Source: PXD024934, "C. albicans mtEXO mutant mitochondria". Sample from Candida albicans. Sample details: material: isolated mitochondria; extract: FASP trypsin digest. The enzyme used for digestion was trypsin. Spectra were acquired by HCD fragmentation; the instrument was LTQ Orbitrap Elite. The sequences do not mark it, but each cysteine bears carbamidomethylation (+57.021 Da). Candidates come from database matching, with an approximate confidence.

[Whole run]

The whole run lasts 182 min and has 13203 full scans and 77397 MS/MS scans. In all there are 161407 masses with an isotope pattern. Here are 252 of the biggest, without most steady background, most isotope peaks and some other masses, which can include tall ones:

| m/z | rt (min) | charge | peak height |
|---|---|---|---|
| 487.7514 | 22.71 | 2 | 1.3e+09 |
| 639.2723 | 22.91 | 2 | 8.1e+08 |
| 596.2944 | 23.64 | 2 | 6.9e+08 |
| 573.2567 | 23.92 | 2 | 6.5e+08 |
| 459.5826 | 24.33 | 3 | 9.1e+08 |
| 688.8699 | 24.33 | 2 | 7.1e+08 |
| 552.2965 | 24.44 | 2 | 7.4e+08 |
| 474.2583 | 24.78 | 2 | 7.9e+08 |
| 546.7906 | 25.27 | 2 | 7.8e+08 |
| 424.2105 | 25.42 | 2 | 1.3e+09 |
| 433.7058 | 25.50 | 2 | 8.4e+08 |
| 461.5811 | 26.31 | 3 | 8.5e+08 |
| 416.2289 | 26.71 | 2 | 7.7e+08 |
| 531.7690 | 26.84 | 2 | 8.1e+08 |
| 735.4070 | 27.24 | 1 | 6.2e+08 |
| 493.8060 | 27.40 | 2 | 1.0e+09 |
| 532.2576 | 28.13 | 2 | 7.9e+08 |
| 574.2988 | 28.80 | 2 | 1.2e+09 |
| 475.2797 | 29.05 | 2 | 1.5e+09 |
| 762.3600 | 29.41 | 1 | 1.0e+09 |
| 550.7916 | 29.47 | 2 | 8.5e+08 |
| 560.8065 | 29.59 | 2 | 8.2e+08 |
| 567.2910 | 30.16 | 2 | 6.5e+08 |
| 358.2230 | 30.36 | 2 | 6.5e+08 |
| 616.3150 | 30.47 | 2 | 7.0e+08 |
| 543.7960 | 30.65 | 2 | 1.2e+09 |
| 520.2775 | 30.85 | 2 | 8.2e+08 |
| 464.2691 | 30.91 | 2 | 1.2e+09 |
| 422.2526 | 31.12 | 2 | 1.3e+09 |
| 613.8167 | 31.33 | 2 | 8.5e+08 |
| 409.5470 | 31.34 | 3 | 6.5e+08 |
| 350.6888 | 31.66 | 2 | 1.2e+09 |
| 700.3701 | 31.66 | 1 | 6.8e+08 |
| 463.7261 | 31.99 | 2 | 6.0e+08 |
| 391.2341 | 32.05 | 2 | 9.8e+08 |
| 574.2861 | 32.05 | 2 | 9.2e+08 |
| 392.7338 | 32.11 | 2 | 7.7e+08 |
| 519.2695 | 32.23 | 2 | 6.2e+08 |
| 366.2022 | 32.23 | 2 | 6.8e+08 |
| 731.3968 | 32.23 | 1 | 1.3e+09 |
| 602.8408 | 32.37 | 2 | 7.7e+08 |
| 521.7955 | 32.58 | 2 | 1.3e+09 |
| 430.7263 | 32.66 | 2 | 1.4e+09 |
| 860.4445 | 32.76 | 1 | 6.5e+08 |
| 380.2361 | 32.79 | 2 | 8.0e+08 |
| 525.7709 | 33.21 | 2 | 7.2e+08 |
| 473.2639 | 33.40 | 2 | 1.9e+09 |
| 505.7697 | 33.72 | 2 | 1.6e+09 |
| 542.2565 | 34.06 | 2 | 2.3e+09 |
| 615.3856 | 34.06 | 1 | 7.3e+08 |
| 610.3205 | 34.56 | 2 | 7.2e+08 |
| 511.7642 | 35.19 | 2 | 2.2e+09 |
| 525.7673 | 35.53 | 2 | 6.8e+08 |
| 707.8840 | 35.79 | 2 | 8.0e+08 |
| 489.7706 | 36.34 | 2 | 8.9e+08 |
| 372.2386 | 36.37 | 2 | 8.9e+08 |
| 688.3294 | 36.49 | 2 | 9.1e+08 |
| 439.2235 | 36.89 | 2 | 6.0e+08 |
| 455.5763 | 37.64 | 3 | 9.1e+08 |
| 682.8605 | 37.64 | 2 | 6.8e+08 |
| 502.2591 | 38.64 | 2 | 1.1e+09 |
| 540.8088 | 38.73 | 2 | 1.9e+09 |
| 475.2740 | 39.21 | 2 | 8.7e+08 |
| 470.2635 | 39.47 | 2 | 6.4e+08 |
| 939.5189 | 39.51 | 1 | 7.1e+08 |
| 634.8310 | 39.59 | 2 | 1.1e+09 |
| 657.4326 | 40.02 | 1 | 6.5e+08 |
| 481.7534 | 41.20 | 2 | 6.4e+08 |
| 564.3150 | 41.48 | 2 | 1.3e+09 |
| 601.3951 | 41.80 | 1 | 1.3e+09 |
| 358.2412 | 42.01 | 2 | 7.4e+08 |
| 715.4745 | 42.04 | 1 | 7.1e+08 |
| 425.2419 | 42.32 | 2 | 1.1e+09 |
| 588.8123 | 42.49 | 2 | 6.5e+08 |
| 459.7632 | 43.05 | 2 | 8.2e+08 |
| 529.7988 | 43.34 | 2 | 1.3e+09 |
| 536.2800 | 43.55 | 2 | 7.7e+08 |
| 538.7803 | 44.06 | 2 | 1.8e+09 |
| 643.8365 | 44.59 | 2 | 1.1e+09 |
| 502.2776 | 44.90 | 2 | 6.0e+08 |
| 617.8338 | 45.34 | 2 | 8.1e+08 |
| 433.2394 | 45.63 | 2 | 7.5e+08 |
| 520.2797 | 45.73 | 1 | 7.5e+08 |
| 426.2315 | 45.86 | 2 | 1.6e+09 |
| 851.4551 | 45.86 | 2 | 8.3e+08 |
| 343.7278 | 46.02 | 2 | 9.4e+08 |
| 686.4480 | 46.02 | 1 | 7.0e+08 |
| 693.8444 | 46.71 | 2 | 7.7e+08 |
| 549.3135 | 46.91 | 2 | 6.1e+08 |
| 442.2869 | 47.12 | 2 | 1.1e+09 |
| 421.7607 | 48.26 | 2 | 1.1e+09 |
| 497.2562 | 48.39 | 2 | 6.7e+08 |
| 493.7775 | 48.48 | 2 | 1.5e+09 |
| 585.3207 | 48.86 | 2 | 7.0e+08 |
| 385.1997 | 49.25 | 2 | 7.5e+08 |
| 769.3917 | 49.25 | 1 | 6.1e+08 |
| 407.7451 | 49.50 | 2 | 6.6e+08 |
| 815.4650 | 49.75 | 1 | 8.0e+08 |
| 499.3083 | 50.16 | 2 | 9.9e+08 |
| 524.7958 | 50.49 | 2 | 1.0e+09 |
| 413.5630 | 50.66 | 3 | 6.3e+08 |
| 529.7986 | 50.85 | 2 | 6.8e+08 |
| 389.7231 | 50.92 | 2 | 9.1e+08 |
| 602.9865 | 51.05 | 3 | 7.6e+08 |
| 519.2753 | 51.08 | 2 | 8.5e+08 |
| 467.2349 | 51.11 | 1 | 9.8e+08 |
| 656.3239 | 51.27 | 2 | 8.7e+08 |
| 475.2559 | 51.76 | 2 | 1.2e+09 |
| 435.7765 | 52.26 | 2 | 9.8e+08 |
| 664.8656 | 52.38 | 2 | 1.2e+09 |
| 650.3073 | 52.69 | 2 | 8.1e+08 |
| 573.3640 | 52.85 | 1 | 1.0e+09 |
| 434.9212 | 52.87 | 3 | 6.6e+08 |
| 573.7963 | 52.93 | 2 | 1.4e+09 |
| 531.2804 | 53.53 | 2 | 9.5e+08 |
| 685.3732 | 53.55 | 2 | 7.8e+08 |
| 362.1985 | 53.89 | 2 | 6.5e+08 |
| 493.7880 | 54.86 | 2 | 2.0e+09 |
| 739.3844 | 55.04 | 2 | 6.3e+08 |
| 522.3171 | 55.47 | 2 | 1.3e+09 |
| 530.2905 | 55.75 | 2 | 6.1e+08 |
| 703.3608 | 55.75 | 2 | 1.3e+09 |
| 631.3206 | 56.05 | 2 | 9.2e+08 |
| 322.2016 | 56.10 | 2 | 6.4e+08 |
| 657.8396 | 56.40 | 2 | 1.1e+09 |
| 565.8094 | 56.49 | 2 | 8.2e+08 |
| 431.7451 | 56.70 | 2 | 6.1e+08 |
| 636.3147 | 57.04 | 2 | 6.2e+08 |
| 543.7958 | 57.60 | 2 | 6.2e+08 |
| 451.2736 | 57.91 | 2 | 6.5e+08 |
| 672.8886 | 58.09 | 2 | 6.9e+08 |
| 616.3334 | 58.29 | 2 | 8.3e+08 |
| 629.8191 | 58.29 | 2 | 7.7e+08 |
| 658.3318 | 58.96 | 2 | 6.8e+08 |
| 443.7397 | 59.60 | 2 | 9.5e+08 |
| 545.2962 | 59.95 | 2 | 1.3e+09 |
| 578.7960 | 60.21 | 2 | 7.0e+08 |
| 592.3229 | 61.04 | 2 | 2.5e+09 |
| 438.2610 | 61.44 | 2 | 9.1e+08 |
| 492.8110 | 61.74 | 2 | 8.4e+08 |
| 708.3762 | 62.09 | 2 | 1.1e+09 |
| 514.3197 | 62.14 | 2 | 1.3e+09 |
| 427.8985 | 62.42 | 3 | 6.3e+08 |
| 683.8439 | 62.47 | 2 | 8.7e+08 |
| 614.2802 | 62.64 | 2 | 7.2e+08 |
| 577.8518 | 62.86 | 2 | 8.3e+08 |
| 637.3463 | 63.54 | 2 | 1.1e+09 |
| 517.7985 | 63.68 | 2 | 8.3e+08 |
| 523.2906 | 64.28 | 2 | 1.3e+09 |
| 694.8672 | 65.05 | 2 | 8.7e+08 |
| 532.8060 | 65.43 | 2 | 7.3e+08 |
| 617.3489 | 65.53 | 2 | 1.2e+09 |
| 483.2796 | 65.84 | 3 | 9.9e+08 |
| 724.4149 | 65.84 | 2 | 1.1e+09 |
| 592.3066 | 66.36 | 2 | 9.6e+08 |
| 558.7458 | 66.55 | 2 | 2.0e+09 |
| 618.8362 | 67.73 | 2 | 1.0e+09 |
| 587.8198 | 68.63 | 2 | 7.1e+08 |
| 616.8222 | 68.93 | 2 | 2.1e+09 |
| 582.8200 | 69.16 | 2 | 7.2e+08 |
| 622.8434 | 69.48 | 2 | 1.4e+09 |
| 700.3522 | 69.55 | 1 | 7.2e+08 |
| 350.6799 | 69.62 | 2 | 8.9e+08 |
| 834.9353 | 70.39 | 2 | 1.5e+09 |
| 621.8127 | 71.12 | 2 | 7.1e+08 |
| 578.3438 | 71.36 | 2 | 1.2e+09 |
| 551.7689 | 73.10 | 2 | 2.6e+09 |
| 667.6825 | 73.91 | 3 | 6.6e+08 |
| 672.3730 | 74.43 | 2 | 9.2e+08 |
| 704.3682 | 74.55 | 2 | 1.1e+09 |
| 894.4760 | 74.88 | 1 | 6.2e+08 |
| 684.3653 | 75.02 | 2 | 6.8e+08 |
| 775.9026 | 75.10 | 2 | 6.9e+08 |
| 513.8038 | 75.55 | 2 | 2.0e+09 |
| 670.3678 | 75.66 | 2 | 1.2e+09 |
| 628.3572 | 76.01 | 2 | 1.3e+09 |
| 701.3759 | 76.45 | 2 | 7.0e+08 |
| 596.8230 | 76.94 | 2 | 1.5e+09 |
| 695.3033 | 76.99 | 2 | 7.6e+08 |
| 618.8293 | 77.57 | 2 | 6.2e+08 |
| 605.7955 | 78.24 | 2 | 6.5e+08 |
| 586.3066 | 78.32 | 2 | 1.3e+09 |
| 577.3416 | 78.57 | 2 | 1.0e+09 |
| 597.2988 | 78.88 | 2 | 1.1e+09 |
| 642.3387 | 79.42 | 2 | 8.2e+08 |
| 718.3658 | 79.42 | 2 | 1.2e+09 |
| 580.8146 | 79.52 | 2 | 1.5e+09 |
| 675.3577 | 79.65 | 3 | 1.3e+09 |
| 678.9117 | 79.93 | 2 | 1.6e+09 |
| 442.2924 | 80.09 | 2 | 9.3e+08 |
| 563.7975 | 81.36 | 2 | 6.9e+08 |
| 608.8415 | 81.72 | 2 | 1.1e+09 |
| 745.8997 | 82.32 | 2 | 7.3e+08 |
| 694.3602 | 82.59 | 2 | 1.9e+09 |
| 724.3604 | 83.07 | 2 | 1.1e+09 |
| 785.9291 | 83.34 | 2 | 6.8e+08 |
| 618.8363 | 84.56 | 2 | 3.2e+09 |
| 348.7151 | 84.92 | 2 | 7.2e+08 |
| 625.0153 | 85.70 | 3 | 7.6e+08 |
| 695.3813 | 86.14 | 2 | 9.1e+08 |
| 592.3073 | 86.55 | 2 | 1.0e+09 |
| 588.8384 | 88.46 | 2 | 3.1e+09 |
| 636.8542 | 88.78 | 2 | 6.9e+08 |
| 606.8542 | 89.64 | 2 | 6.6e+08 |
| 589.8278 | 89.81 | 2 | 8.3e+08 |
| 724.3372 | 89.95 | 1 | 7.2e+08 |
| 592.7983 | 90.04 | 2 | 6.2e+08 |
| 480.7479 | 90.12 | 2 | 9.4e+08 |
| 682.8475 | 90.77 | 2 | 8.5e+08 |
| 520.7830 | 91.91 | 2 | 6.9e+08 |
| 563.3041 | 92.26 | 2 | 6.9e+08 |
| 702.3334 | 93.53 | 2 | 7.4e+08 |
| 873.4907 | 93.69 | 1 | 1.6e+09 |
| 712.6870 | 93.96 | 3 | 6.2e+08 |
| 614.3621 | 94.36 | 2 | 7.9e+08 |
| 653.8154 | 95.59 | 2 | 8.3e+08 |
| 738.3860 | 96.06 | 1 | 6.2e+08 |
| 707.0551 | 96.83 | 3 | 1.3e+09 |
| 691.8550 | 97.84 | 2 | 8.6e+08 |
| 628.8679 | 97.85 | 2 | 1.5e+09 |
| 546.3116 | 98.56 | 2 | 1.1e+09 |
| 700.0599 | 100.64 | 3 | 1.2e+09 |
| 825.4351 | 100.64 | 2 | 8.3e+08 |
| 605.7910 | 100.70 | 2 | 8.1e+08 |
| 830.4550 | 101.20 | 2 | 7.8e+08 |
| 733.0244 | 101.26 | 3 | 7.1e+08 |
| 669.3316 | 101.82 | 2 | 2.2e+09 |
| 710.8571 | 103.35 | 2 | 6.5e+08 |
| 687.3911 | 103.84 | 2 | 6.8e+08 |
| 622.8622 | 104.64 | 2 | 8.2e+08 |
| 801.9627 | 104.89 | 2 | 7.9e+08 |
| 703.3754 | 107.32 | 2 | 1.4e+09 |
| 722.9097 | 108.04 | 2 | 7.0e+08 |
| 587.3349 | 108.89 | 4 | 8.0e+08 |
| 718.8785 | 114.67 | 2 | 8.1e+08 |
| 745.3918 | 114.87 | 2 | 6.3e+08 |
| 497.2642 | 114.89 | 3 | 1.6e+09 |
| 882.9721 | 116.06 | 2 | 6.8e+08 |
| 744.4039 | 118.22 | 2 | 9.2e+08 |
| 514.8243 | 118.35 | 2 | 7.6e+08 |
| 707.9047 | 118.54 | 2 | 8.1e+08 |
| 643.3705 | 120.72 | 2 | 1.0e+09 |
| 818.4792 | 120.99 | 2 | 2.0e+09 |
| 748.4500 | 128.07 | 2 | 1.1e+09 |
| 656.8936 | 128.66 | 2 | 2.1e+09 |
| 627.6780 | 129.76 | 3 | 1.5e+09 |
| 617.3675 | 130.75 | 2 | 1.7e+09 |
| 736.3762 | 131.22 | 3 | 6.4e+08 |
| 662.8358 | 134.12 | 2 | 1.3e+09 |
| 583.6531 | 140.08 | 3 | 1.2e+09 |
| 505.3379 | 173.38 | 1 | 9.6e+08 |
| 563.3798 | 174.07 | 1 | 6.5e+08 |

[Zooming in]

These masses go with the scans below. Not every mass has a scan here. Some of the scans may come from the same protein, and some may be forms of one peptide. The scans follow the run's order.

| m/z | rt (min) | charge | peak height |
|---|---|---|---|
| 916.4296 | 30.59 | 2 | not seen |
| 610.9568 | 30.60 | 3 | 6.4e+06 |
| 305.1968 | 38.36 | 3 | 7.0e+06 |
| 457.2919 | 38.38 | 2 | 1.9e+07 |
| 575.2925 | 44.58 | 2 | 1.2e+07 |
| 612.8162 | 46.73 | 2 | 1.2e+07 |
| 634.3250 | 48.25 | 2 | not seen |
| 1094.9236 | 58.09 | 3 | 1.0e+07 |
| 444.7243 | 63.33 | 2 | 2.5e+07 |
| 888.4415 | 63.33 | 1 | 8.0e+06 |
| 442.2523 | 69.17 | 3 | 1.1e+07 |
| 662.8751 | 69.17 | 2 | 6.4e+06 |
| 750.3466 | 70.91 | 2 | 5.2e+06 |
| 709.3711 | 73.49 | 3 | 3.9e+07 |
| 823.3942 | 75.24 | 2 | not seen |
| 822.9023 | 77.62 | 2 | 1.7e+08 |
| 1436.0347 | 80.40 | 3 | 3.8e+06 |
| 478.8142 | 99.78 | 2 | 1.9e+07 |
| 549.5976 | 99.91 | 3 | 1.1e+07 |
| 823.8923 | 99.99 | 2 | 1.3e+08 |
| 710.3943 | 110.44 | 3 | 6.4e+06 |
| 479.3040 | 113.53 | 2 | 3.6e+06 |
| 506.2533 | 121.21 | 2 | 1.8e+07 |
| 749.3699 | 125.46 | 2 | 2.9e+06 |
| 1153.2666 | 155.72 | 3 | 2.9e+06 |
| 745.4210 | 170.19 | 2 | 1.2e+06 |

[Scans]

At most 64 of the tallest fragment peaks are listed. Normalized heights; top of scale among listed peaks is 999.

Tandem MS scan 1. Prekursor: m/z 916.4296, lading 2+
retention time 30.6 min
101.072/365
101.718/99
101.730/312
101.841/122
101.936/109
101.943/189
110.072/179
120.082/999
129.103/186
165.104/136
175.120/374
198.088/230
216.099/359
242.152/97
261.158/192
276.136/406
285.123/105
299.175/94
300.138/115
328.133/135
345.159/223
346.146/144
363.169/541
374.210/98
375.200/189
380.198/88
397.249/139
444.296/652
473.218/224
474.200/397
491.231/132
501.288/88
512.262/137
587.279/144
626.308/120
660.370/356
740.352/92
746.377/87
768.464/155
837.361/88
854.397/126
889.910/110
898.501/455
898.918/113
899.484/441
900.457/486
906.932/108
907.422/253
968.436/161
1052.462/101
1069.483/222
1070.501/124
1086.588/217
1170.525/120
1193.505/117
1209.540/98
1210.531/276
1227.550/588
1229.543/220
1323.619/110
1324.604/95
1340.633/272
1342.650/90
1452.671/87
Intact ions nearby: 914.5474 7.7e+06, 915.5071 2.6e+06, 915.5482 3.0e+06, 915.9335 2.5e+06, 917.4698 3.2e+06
Peak identities:
mz,ion
261.158,y(2)+
375.200,y(3)+
512.262,y(4)+
626.308,y(5)+
740.352,y(6)+
854.397,y(7)+
968.436,y(8)+
1069.483,y(9)+
1170.525,y(10)+
1227.550,y(11)+
1340.633,y(12)+
216.099,b(2)+
363.169,b(3)+
491.231,b(4)+
129.103,y(1)-H2O+
837.361,y(7)-NH3+
1052.462,y(9)-NH3+
1209.540,y(11)-H2O+
1210.531,y(11)-NH3+
1323.619,y(12)-NH3+
198.088,b(2)-H2O+
345.159,b(3)-H2O+
346.146,b(3)-NH3+
473.218,b(4)-H2O+
474.200,b(4)-NH3+
587.279,b(5)-NH3+
101.072,a(1)+
906.932,p-H2O++
907.422,p-NH3++
242.152,int(QL)
276.136,int(FQ)
299.175,int(QLG)
110.072,H immonium
120.082,F immonium
Ranking:
1. QSFQLGTTNNNNHNNK with an M+1 precursor [99%]
Source protein: FG-nucleoporin (CAALFM_C403850WA, A0A1D8PLY0)

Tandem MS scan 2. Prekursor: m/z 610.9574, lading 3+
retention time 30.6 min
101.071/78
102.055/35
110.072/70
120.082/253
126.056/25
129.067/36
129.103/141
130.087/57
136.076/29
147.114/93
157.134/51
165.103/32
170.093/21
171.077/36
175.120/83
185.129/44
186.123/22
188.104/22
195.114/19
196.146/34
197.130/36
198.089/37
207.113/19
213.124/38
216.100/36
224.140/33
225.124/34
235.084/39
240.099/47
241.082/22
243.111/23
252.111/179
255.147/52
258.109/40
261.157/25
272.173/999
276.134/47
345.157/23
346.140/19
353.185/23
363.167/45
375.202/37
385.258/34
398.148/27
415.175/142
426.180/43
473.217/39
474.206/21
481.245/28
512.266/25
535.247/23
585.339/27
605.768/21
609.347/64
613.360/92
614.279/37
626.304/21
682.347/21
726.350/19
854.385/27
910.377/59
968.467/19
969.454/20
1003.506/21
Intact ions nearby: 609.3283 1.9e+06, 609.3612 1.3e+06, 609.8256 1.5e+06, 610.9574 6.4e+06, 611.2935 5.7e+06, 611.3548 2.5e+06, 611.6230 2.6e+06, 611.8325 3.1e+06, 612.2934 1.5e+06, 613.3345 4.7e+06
Peak identities:
mz,ion
147.114,y(1)+
261.157,y(2)+
375.202,y(3)+
188.104,y(3)++
512.266,y(4)+
626.304,y(5)+
854.385,y(7)+
535.247,y(9)++
614.279,y(11)++
216.100,b(2)+
363.167,b(3)+
129.103,y(1)-H2O+
130.087,y(1)-NH3+
605.768,y(11)-NH3++
198.089,b(2)-H2O+
345.157,b(3)-H2O+
346.140,b(3)-NH3+
473.217,b(4)-H2O+
474.206,b(4)-NH3+
101.071,a(1)+
110.072,H immonium
120.082,F immonium
Ranking:
1. QSFQLGTTNNNNHNNK [99%]
Source protein: FG-nucleoporin (CAALFM_C403850WA, A0A1D8PLY0)

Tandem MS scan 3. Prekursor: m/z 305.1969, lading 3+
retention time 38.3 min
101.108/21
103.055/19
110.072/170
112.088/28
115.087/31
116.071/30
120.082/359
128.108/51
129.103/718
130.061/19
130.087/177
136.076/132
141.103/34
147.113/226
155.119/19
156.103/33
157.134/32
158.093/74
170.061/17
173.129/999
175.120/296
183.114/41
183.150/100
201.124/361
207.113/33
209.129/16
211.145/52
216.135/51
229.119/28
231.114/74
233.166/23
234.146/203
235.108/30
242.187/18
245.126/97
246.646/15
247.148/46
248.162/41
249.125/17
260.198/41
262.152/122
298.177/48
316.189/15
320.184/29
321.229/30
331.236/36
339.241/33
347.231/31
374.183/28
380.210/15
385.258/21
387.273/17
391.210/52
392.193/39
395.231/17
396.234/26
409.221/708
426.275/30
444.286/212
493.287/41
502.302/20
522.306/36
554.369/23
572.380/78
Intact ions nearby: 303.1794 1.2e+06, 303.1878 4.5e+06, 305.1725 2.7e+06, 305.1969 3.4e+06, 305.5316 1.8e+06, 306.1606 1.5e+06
Peak identities:
mz,ion
147.113,y(1)+
234.146,y(2)+
347.231,y(3)+
444.286,y(4)+
572.380,y(5)+
229.119,b(2)+
129.103,y(1)-H2O+
130.087,y(1)-NH3+
216.135,y(2)-H2O+
426.275,y(4)-H2O+
554.369,y(5)-H2O+
201.124,a(2)+
298.177,int(PIS)
339.241,int(IKP)
101.108,K immonium
Ranking:
1. LDIKPISK [99%]
Source protein: FG-nucleoporin (CAALFM_C403850WA, A0A1D8PLY0)

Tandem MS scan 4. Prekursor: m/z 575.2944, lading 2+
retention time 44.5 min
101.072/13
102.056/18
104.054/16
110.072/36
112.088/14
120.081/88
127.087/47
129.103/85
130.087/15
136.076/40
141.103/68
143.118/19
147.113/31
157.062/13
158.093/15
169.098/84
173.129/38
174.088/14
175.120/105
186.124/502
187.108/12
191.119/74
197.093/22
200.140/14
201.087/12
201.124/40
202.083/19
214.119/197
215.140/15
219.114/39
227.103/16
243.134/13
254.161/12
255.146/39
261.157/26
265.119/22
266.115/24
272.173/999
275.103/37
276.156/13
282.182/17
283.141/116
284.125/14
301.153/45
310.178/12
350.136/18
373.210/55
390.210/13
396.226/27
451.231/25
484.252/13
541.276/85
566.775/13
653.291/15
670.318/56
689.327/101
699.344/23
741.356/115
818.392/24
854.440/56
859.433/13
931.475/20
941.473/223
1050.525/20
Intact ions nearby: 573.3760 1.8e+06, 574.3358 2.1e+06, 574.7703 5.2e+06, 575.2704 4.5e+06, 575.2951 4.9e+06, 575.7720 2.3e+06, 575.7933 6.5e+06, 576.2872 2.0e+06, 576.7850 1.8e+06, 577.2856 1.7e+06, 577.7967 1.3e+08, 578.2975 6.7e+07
Peak identities:
mz,ion
147.113,y(1)+
276.156,y(2)+
373.210,y(3)+
818.392,y(7)+
931.475,y(8)+
219.114,b(2)+
129.103,y(1)-H2O+
130.087,y(1)-NH3+
191.119,a(2)+
101.072,Q immonium
102.056,E immonium
120.081,F immonium
Ranking:
1. AFLETSQPEK [70%]
2. none of these [30%]
Source protein: Uncharacterized protein (CAALFM_C113370WA, A0A1D8PFN5), if the peptide is right
Likely also present: EYGIPSDQSR/2 at m/z 576.27, with y(1)+ 175.120, b(3)+ 350.136, y(3)+ 390.210, y(6)+ 689.327, y(8)+ 859.433

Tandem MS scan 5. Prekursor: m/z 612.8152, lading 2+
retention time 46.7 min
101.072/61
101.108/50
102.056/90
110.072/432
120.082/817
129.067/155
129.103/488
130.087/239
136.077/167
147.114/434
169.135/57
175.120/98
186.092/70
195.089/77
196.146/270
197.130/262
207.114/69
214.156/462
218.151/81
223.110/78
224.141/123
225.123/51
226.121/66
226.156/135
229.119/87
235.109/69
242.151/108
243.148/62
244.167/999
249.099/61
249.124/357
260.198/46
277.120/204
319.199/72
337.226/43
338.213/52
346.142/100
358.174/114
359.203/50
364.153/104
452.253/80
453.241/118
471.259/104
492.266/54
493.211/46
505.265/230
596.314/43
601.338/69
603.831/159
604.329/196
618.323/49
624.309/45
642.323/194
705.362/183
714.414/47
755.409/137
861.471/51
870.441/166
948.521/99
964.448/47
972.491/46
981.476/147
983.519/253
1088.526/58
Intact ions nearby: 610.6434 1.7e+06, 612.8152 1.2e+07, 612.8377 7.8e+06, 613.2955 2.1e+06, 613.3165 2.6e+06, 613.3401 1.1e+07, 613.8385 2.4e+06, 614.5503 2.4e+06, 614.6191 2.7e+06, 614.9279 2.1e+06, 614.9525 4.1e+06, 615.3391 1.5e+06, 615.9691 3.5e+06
Peak identities:
mz,ion
147.114,y(1)+
244.167,y(2)+
601.338,y(5)+
714.414,y(6)+
948.521,y(8)+
277.120,b(2)+
364.153,b(3)+
624.309,b(5)+
981.476,b(8)+
129.103,y(1)-H2O+
130.087,y(1)-NH3+
226.156,y(2)-H2O+
346.142,b(3)-H2O+
493.211,b(4)-H2O+
964.448,b(8)-NH3+
249.124,a(2)+
596.314,a(5)+
358.174,int(NKD)
471.259,int(INKD)
101.108,K immonium
102.056,E immonium
120.082,F immonium
Ranking:
1. FESFINKDPK [90%]
Source protein: FG-nucleoporin (CAALFM_C403850WA, A0A1D8PLY0)
Likely also present: QILDLHGETAK/2 at m/z 612.84, with y(2)+ 218.151, b(2)+ 242.151, y(3)+ 319.199, y(5)+ 505.265, y(6)+ 642.323, y(7)+ 755.409, y(8)+ 870.441, y(9)+ 983.519

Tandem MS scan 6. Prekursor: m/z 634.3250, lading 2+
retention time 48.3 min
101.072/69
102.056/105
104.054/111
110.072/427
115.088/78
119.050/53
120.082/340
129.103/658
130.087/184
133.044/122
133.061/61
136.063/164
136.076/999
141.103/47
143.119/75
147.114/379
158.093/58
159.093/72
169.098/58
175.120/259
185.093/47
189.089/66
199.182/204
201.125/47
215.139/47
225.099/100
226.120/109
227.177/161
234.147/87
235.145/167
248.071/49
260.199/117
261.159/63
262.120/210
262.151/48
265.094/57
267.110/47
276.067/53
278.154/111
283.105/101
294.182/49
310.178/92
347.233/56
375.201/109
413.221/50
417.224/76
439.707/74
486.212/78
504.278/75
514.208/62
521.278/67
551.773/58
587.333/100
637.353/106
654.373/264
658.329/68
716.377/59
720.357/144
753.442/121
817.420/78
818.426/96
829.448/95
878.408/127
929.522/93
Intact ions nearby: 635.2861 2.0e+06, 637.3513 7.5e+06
Peak identities:
mz,ion
147.114,y(1)+
310.178,y(2)+
878.408,y(7)+
439.707,y(7)++
227.177,b(2)+
129.103,y(1)-H2O+
130.087,y(1)-NH3+
199.182,a(2)+
101.072,Q immonium
136.076,Y immonium
Ranking:
1. ILYPNDQNYK [60%]
2. none of these [40%]
Source protein: Uncharacterized protein (CAALFM_C113370WA, A0A1D8PFN5), if the peptide is right

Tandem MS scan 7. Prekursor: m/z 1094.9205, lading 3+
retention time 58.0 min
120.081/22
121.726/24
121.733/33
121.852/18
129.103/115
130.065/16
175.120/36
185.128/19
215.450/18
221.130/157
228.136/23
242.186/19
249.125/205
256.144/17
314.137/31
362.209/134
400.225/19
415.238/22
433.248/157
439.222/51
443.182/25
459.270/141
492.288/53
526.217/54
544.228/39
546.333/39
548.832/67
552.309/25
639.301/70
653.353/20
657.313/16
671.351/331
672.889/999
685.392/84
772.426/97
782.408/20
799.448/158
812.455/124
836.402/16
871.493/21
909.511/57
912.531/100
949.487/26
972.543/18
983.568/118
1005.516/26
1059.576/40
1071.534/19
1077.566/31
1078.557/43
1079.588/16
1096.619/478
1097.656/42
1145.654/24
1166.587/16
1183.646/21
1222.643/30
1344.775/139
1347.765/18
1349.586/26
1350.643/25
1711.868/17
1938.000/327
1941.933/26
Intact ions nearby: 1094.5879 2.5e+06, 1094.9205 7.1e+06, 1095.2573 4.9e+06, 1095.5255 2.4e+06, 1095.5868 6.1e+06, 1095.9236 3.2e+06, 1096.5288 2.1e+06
Peak identities: -
Ranking: unassigned

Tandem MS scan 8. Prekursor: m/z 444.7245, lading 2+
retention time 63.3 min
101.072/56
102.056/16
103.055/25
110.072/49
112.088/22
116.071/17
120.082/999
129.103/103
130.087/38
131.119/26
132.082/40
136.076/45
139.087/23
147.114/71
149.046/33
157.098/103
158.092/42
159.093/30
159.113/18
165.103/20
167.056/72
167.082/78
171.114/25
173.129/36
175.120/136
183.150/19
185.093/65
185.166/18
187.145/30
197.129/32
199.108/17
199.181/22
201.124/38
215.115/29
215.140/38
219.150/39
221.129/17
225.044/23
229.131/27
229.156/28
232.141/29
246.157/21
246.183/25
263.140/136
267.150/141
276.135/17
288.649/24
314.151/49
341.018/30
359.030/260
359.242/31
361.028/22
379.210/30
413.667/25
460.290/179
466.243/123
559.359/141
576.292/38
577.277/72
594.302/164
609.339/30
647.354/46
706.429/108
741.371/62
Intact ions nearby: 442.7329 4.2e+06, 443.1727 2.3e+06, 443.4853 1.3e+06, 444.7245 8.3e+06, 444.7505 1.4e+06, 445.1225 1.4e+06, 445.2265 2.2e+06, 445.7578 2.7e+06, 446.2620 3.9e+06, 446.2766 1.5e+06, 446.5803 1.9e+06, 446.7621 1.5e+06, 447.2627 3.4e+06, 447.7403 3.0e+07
Peak identities:
mz,ion
175.120,y(1)+
232.141,y(2)+
379.210,y(3)+
466.243,y(4)+
594.302,y(5)+
741.371,y(6)+
158.092,y(1)-NH3+
215.115,y(2)-NH3+
576.292,y(5)-H2O+
577.277,y(5)-NH3+
288.649,y(5)-H2O++
267.150,a(2)+
276.135,int(FQ)
101.072,Q immonium
112.088,R-NH3 immonium
120.082,F immonium
Ranking:
1. FFQSFGR [99%]
Source protein: FG-nucleoporin (CAALFM_C403850WA, A0A1D8PLY0)

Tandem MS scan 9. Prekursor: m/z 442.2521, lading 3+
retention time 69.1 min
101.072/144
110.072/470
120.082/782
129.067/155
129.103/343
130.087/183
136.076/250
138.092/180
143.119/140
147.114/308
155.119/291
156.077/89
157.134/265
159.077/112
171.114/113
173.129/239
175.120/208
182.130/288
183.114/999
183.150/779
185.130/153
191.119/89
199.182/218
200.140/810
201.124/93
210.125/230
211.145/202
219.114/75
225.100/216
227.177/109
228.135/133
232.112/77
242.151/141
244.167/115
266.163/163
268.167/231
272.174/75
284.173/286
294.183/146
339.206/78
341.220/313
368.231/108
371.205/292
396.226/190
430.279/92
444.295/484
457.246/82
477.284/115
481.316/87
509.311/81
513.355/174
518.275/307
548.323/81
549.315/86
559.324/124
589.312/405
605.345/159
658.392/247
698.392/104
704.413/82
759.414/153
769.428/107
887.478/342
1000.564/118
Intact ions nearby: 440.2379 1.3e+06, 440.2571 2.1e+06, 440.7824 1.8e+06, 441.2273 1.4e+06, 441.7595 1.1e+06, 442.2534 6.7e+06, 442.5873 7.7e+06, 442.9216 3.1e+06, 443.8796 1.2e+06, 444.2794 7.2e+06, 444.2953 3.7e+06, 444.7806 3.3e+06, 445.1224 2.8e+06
Peak identities:
mz,ion
147.114,y(1)+
284.173,y(2)+
242.151,b(2)+
341.220,b(3)+
129.103,y(1)-H2O+
130.087,y(1)-NH3+
266.163,y(2)-H2O+
101.072,a(1)+
110.072,H immonium
136.076,Y immonium
Ranking:
1. QIVSSIYHLHK [90%]
Source protein: non-specific serine/threonine protein kinase (FUN31, A0A1D8PKQ6)

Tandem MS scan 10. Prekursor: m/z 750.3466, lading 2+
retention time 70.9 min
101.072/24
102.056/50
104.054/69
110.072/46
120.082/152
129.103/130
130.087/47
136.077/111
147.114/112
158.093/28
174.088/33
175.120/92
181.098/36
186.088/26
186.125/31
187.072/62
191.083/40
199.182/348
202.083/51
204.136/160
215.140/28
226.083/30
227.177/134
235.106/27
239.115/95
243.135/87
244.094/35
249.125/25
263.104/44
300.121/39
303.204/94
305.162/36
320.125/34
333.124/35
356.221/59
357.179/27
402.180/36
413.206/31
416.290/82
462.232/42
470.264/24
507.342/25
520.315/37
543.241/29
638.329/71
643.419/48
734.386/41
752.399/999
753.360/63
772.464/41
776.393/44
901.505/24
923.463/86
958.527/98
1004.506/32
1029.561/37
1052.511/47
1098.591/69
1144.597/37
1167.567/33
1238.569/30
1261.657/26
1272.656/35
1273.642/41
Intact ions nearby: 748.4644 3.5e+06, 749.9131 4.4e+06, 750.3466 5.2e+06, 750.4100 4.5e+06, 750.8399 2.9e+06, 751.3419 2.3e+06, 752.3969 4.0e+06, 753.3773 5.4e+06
Peak identities:
mz,ion
147.114,y(1)+
204.136,y(2)+
462.232,y(5)+
776.393,y(8)+
1004.506,y(10)+
1167.567,y(11)+
202.083,b(2)+
333.124,b(3)+
129.103,y(1)-H2O+
130.087,y(1)-NH3+
186.125,y(2)-H2O+
174.088,a(2)+
104.054,M immonium
136.077,Y immonium
Ranking:
1. NSMYDLSNINGSGK [99%]
Source protein: FG-nucleoporin (CAALFM_C403850WA, A0A1D8PLY0)
Likely also present: IIENAGEEGAVIVGK/2 at m/z 749.91, with b(2)+ 227.177, y(3)+ 303.204, b(3)+ 356.221, y(4)+ 416.290, b(4)+ 470.264, y(7)+ 643.419, y(8)+ 772.464, y(9)+ 901.505, y(10)+ 958.527, y(11)+ 1029.561, y(13)+ 1272.656

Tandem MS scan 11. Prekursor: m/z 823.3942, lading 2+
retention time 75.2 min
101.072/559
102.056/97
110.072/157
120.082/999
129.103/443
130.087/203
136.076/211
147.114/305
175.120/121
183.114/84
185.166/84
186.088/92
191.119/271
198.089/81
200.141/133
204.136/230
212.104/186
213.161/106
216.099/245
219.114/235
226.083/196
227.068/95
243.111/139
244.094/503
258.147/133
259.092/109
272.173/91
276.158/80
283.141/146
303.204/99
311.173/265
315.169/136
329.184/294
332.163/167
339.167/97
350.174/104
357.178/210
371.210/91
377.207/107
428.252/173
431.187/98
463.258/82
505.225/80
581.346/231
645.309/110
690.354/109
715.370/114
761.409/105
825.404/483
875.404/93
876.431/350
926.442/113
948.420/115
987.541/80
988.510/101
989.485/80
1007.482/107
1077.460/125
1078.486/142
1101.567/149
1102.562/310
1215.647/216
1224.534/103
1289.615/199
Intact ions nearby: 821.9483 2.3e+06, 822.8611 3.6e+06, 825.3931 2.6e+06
Peak identities:
mz,ion
147.114,y(1)+
276.158,y(2)+
377.207,y(3)+
761.409,y(7)+
876.431,y(8)+
1007.482,y(9)+
1289.615,y(12)+
645.309,y(12)++
244.094,b(2)+
357.178,b(3)+
129.103,y(1)-H2O+
130.087,y(1)-NH3+
258.147,y(2)-H2O+
989.485,y(9)-H2O+
226.083,b(2)-H2O+
227.068,b(2)-NH3+
339.167,b(3)-H2O+
101.072,a(1)+
216.099,a(2)+
329.184,a(3)+
283.141,int(PNA)
102.056,E immonium
Ranking:
1. QDLPNAMN[Deamidated]AAEITEK [98%]
Source protein: ADP-ribosylation factor (ARF2, Q5AND9)

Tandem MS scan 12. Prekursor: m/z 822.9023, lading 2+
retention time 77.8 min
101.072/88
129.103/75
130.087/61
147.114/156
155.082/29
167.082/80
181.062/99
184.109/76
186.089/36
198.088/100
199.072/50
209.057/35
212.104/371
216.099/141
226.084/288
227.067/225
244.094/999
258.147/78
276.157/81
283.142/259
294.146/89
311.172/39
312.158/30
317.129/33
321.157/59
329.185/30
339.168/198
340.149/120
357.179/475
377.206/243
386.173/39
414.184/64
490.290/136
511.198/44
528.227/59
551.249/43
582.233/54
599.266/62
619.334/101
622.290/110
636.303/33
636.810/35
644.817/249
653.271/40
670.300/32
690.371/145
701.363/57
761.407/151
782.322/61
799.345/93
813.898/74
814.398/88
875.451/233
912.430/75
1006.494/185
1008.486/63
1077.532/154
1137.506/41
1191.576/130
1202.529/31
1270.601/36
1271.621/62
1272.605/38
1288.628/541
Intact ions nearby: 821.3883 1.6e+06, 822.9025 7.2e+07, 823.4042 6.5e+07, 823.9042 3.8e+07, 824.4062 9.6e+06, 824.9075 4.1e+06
Compared with scan 11, this peptide measures about 0.98 Da lighter. The peaks in common include scan 11's b(2)+, b(3)+, y(1)+, y(2)+, y(3)+ and y(7)+. Moved by the same mass, divided by the ion's charge: scan 11's y(8)+ to 875.451, y(9)+ to 1006.494, y(12)+ to 1288.628, y(12)++ to 644.817.
Peak identities:
mz,ion
147.114,y(1)+
276.157,y(2)+
377.206,y(3)+
490.290,y(4)+
619.334,y(5)+
690.371,y(6)+
761.407,y(7)+
875.451,y(8)+
1006.494,y(9)+
1077.532,y(10)+
1191.576,y(11)+
1288.628,y(12)+
644.817,y(12)++
701.363,y(13)++
244.094,b(2)+
357.179,b(3)+
129.103,y(1)-H2O+
130.087,y(1)-NH3+
258.147,y(2)-H2O+
636.303,y(12)-NH3++
226.084,b(2)-H2O+
227.067,b(2)-NH3+
339.168,b(3)-H2O+
340.149,b(3)-NH3+
551.249,b(5)-NH3+
622.290,b(6)-NH3+
1137.506,b(11)-H2O+
101.072,a(1)+
216.099,a(2)+
329.185,a(3)+
813.898,p-H2O++
814.398,p-NH3++
184.109,int(PN-CO)
186.089,int(NA)
212.104,int(PN)
283.142,int(PNA)
317.129,int(NAM)
414.184,int(PNAM)
528.227,int(PNAMN)
599.266,int(PNAMNA)
636.810,y(12)-NH3++ isotope
Ranking:
1. QDLPNAMNAAEITEK [99%]
Source protein: ADP-ribosylation factor (ARF2, Q5AND9)

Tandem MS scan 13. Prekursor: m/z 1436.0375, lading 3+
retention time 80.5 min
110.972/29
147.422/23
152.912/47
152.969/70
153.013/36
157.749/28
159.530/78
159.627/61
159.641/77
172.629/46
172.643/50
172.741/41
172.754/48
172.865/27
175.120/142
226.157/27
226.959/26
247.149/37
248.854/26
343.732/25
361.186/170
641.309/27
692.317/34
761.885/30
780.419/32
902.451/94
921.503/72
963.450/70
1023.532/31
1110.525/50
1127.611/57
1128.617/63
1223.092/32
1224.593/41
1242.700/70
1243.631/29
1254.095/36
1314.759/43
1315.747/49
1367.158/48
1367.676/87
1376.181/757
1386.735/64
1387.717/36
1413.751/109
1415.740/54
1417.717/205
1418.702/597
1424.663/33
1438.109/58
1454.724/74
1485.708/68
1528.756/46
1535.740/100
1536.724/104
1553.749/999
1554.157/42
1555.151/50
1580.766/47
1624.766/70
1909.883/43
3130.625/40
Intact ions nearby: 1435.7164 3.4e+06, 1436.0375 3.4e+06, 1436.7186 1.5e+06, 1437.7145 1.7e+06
Peak identities: -
Ranking: none found

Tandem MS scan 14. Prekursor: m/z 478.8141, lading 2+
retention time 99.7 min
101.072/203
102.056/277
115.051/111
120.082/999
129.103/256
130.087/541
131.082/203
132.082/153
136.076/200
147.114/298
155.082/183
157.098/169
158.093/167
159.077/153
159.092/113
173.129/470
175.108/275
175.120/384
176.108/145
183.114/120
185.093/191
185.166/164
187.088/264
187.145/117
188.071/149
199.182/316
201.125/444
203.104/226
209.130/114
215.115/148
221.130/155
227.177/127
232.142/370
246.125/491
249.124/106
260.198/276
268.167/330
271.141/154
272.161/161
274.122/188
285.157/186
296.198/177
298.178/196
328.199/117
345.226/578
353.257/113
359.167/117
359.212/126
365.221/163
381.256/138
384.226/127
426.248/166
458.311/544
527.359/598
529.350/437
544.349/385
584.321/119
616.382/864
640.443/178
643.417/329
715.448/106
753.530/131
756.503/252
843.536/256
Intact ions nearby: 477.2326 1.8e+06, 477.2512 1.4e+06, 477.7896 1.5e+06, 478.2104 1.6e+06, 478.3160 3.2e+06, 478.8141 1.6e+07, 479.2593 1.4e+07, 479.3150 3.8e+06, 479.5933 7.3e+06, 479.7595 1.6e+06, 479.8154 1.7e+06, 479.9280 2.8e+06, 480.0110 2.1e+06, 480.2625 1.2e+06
Peak identities:
mz,ion
147.114,y(1)+
260.198,y(2)+
544.349,y(5)+
643.417,y(6)+
756.503,y(7)+
843.536,y(8)+
201.125,b(2)+
129.103,y(1)-H2O+
130.087,y(1)-NH3+
183.114,b(2)-H2O+
296.198,b(3)-H2O+
173.129,a(2)+
271.141,int(VGN)
285.157,int(GNI)
384.226,int(LVGN)
Ranking:
1. LSLVGNILK [99%]
Source protein: J domain-containing protein (CAALFM_CR05130CA, A0A1D8PSY2)

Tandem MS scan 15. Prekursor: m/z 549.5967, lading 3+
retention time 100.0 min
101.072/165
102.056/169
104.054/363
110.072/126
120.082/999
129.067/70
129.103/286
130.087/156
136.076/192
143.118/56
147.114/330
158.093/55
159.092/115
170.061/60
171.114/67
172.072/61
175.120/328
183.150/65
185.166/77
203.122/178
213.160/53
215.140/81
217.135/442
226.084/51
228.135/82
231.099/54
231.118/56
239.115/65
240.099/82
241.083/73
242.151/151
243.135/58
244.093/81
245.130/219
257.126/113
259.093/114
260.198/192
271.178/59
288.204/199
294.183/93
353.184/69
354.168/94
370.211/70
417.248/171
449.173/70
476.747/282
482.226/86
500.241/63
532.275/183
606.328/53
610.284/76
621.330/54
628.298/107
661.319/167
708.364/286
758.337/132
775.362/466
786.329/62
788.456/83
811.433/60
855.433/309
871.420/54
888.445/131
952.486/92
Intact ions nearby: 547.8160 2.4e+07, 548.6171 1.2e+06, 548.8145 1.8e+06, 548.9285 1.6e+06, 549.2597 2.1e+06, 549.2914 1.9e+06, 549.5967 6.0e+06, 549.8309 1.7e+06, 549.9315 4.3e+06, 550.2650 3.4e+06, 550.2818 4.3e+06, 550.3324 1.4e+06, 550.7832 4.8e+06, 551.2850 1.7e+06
Peak identities:
mz,ion
175.120,y(1)+
288.204,y(2)+
417.248,y(3)+
532.275,y(4)+
661.319,y(5)+
775.362,y(6)+
888.445,y(7)+
259.093,b(2)+
500.241,b(4)+
628.298,b(5)+
158.093,y(1)-NH3+
271.178,y(2)-NH3+
758.337,y(6)-NH3+
871.420,y(7)-NH3+
241.083,b(2)-H2O+
354.168,b(3)-H2O+
482.226,b(4)-H2O+
610.284,b(5)-H2O+
102.056,a(1)+
231.099,a(2)+
370.211,int(LQQ)
101.072,Q immonium
104.054,M immonium
Ranking:
1. EELQQMLNEDELR [99%]
Source protein: ADP-ribosylation factor (ARF2, Q5AND9)
Likely also present: FPFSTMEIK/2 at m/z 550.28, with y(1)+ 147.114, b(2)+ 245.130, y(2)+ 260.198, y(5)+ 621.330, y(6)+ 708.364, y(7)+ 855.433, y(8)+ 952.486

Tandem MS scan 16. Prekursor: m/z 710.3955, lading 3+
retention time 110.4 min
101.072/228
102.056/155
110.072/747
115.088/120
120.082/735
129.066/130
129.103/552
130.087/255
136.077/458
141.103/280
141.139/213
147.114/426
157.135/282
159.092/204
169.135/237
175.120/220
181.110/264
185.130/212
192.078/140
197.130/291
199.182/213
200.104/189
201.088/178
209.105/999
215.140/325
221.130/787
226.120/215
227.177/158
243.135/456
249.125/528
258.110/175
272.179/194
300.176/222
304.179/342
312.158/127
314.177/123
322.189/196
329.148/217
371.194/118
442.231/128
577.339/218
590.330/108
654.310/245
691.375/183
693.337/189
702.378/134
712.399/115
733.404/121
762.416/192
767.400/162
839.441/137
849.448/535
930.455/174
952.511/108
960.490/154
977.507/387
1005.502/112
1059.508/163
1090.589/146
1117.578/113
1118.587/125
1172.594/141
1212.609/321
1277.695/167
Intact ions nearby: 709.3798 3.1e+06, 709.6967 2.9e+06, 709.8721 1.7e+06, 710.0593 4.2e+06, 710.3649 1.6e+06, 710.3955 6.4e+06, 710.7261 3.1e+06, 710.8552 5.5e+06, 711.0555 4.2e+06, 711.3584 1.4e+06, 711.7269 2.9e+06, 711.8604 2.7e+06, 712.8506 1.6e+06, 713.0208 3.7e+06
Peak identities:
mz,ion
147.114,y(1)+
577.339,y(5)+
209.105,b(2)+
322.189,b(3)+
733.404,b(7)+
129.103,y(1)-H2O+
130.087,y(1)-NH3+
304.179,b(3)-H2O+
181.110,a(2)+
101.072,Q immonium
110.072,H immonium
120.082,F immonium
Ranking:
1. HALPQSVFTVDKDLPFSVK with an M+1 precursor [70%]
2. none of these [30%]
Source protein: non-specific serine/threonine protein kinase (FUN31, A0A1D8PKQ6), if the peptide is right

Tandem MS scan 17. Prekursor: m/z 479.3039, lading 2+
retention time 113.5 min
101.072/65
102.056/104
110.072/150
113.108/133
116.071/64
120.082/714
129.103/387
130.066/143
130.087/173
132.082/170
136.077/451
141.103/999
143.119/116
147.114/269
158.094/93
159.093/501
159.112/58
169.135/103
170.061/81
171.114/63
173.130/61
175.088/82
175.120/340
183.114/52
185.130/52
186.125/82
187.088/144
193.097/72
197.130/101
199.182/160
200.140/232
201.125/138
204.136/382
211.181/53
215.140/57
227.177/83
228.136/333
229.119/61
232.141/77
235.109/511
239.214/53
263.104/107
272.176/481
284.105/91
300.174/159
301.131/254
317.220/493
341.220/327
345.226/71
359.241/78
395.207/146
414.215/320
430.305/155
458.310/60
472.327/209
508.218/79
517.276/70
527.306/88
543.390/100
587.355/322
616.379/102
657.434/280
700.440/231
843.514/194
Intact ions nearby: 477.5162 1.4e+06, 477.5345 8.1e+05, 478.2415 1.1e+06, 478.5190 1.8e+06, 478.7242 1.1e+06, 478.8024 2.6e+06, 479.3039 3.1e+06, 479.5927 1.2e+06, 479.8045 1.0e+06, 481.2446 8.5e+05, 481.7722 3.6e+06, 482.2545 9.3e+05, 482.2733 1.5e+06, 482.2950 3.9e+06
Peak identities:
mz,ion
147.114,y(1)+
204.136,y(2)+
317.220,y(3)+
430.305,y(4)+
543.390,y(5)+
657.434,y(6)+
843.514,y(7)+
300.174,b(2)+
414.215,b(3)+
527.306,b(4)+
129.103,y(1)-H2O+
130.087,y(1)-NH3+
186.125,y(2)-H2O+
272.176,a(2)+
341.220,int(NLI)
159.093,W immonium
Ranking:
1. IWNLILGK with an M+1 precursor [99%]
Source protein: J domain-containing protein (CAALFM_CR05130CA, A0A1D8PSY2)

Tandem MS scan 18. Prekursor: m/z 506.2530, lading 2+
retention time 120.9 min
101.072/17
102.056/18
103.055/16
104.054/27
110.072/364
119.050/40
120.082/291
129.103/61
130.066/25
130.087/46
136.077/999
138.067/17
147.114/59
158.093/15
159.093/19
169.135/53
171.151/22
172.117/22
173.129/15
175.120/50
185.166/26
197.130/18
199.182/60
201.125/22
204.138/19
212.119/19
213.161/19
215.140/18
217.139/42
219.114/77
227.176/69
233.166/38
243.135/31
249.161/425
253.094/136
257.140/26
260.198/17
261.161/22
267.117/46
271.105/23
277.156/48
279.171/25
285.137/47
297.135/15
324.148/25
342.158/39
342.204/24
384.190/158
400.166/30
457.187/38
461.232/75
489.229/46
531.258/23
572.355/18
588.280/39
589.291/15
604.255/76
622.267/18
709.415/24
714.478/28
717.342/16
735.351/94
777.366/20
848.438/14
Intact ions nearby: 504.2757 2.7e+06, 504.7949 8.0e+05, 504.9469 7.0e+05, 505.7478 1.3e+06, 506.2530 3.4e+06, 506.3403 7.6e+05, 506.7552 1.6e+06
Peak identities:
mz,ion
384.190,y(3)+
531.258,y(4)+
588.280,y(5)+
735.351,y(6)+
848.438,y(7)+
277.156,b(2)+
717.342,y(6)-H2O+
249.161,a(2)+
233.166,int(IF-CO)
253.094,int(HD)
257.140,int(FH-CO)
261.161,int(IF)
285.137,int(FH)
342.158,int(GFH)
400.166,int(FHD)
457.187,int(GFHD)
489.229,int(FGFH)
110.072,H immonium
120.082,F immonium
136.077,Y immonium
Ranking:
1. YIFGFHDL [75%]
2. none of these [25%]
Source protein: FG-nucleoporin (CAALFM_C403850WA, A0A1D8PLY0), if the peptide is right

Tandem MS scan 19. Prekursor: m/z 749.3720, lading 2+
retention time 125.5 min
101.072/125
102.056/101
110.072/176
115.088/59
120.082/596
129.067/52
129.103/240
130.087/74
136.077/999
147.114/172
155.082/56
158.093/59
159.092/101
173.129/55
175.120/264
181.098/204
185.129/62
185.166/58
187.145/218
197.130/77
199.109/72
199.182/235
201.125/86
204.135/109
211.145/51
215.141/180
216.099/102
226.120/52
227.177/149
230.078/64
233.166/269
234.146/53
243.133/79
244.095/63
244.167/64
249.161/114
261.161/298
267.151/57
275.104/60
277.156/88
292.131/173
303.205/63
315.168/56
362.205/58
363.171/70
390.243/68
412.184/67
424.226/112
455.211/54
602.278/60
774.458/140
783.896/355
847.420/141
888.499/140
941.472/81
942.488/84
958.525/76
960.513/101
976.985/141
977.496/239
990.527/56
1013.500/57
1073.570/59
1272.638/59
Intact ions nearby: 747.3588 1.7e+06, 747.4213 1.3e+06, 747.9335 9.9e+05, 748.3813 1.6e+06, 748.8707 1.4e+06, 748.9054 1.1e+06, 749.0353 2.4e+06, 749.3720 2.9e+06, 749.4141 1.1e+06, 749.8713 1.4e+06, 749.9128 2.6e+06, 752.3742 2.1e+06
Peak identities:
mz,ion
147.114,y(1)+
234.146,y(2)+
941.472,y(8)+
129.103,y(1)-H2O+
130.087,y(1)-NH3+
115.088,a(2)+
120.082,F immonium
Ranking:
1. AANDLACLMFGVSK with an M+1 precursor [55%]
2. none of these [45%]
Source protein: non-specific serine/threonine protein kinase (FUN31, A0A1D8PKQ6), if the peptide is right

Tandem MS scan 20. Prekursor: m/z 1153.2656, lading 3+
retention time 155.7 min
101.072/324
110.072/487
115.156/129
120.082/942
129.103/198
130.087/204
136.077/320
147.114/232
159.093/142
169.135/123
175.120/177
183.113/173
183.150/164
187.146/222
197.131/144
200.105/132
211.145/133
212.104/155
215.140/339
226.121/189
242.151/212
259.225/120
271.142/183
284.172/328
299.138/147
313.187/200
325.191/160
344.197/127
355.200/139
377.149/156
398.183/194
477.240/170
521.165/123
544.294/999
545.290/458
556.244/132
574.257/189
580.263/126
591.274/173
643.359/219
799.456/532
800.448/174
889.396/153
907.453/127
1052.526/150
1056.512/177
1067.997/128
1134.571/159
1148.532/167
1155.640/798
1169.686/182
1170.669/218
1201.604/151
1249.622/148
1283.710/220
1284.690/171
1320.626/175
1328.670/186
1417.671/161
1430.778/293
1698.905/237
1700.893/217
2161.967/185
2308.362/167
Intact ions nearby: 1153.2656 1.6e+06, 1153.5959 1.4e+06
Peak identities:
mz,ion
147.114,y(1)+
284.172,y(2)+
544.294,y(4)+
643.359,y(5)+
799.456,y(7)+
1169.686,y(11)+
1283.710,y(12)+
1430.778,y(13)+
1700.893,y(16)+
1284.690,y(24)++
215.140,b(2)+
477.240,b(4)+
591.274,b(5)+
889.396,b(8)+
1201.604,b(11)+
129.103,y(1)-H2O+
130.087,y(1)-NH3+
197.131,b(2)-H2O+
344.197,b(3)-H2O+
574.257,b(5)-NH3+
1056.512,b(10)-NH3+
187.146,a(2)+
200.105,int(QA)
212.104,int(NP)
242.151,int(LQ)
271.142,int(GNV)
299.138,int(PNS)
313.187,int(ALQ)
377.149,int(FDN)
398.183,int(PYH)
101.072,Q immonium
110.072,H immonium
120.082,F immonium
136.077,Y immonium
Ranking:
1. LTFDNPNSALQALQENGNVFNGSIIGVVPYHK with an M+1 precursor [85%]
2. none of these [15%]
Source protein: FG-nucleoporin (CAALFM_C403850WA, A0A1D8PLY0)

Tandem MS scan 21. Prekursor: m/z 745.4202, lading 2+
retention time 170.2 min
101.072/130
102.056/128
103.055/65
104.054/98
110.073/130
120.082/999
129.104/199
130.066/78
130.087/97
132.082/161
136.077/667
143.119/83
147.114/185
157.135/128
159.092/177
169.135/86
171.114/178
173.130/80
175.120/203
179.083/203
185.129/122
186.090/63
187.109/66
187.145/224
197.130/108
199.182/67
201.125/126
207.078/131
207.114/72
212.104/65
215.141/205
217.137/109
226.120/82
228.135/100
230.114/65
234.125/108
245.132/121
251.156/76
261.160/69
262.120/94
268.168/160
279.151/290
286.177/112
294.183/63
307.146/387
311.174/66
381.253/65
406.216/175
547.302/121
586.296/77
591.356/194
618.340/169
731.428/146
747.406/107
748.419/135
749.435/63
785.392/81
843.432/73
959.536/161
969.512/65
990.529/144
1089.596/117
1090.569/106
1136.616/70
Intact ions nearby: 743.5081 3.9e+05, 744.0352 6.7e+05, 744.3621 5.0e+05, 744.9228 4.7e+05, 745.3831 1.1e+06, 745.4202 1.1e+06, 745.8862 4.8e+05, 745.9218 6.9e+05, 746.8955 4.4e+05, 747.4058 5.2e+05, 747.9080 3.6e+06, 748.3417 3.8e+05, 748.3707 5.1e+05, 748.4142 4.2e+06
Peak identities:
mz,ion
175.120,y(1)+
547.302,y(4)+
618.340,y(5)+
731.428,y(6)+
959.536,y(8)+
1090.569,y(9)+
185.129,b(2)+
286.177,b(3)+
268.168,b(3)-H2O+
381.253,b(4)-H2O+
157.135,a(2)+
101.072,Q immonium
104.054,M immonium
120.082,F immonium
Ranking:
1. ALTLMDLIAPQFR with an M+1 precursor [99%]
Source protein: non-specific serine/threonine protein kinase (FUN31, A0A1D8PKQ6)

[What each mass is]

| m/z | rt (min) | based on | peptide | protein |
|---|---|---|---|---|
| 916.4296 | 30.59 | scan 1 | QSFQLGTTNNNNHNNK with an M+1 precursor | FG-nucleoporin (A0A1D8PLY0) |
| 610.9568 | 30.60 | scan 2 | QSFQLGTTNNNNHNNK | FG-nucleoporin (A0A1D8PLY0) |
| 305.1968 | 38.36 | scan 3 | LDIKPISK | FG-nucleoporin (A0A1D8PLY0) |
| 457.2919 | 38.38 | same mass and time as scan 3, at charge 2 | LDIKPISK | FG-nucleoporin (A0A1D8PLY0) |
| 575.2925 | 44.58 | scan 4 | AFLETSQPEK (uncertain) | Uncharacterized protein (A0A1D8PFN5), if the peptide is right |
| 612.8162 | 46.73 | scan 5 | FESFINKDPK | FG-nucleoporin (A0A1D8PLY0) |
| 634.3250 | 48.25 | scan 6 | ILYPNDQNYK (uncertain) | Uncharacterized protein (A0A1D8PFN5), if the peptide is right |
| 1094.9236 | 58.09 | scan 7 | unknown | - |
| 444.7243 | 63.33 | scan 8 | FFQSFGR | FG-nucleoporin (A0A1D8PLY0) |
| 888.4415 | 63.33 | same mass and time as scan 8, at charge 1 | FFQSFGR | FG-nucleoporin (A0A1D8PLY0) |
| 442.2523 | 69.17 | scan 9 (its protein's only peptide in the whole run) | QIVSSIYHLHK | FUN31 (rests on one peptide) |
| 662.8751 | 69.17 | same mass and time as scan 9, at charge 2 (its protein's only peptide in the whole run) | QIVSSIYHLHK | FUN31 (rests on one peptide) |
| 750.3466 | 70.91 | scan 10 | NSMYDLSNINGSGK | FG-nucleoporin (A0A1D8PLY0) |
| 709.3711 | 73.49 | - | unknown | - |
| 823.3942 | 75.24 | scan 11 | QDLPNAMN[Deamidated]AAEITEK | ARF2 |
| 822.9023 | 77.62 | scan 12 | QDLPNAMNAAEITEK | ARF2 |
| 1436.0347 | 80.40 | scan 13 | unknown | - |
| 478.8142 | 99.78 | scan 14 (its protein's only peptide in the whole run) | LSLVGNILK | J domain-containing protein (A0A1D8PSY2) (rests on one peptide) |
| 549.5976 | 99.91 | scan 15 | EELQQMLNEDELR | ARF2 |
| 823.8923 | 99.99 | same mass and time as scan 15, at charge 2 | EELQQMLNEDELR | ARF2 |
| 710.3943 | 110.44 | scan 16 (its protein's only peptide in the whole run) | HALPQSVFTVDKDLPFSVK with an M+1 precursor (uncertain) | FUN31, if the peptide is right (rests on one peptide) |
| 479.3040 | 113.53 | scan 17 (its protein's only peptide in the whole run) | IWNLILGK with an M+1 precursor | J domain-containing protein (A0A1D8PSY2) (rests on one peptide) |
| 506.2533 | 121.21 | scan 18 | YIFGFHDL (uncertain) | FG-nucleoporin (A0A1D8PLY0), if the peptide is right |
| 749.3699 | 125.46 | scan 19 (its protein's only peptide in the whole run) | AANDLACLMFGVSK with an M+1 precursor (uncertain) | FUN31, if the peptide is right (rests on one peptide) |
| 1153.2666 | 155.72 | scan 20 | LTFDNPNSALQALQENGNVFNGSIIGVVPYHK with an M+1 precursor | FG-nucleoporin (A0A1D8PLY0) |
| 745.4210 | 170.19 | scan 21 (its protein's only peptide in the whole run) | ALTLMDLIAPQFR with an M+1 precursor | FUN31 (rests on one peptide) |

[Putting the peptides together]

- Scans 1, 2, 3, 5, 8, 10 and 20: 6 peptides of FG-nucleoporin (CAALFM_C403850WA, A0A1D8PLY0). These scans cover residues 99-114, 231-244, 258-267, 340-346, 406-437 and 526-533 of its 592 residues. Scan 18 may belong here too.
- Scans 9 and 21: 2 peptides of non-specific serine/threonine protein kinase (FUN31, A0A1D8PKQ6). These scans cover residues 473-485 and 1182-1192 of its 1323 residues. Scans 16 and 19 may belong here too.
- Scans 11, 12 and 15: 2 peptides of ADP-ribosylation factor (ARF2, Q5AND9). These scans cover residues 105-117 and 128-142 of its 181 residues.
- Scans 14 and 17: 2 peptides of J domain-containing protein (CAALFM_CR05130CA, A0A1D8PSY2). These scans cover residues 94-102 and 244-251 of its 300 residues.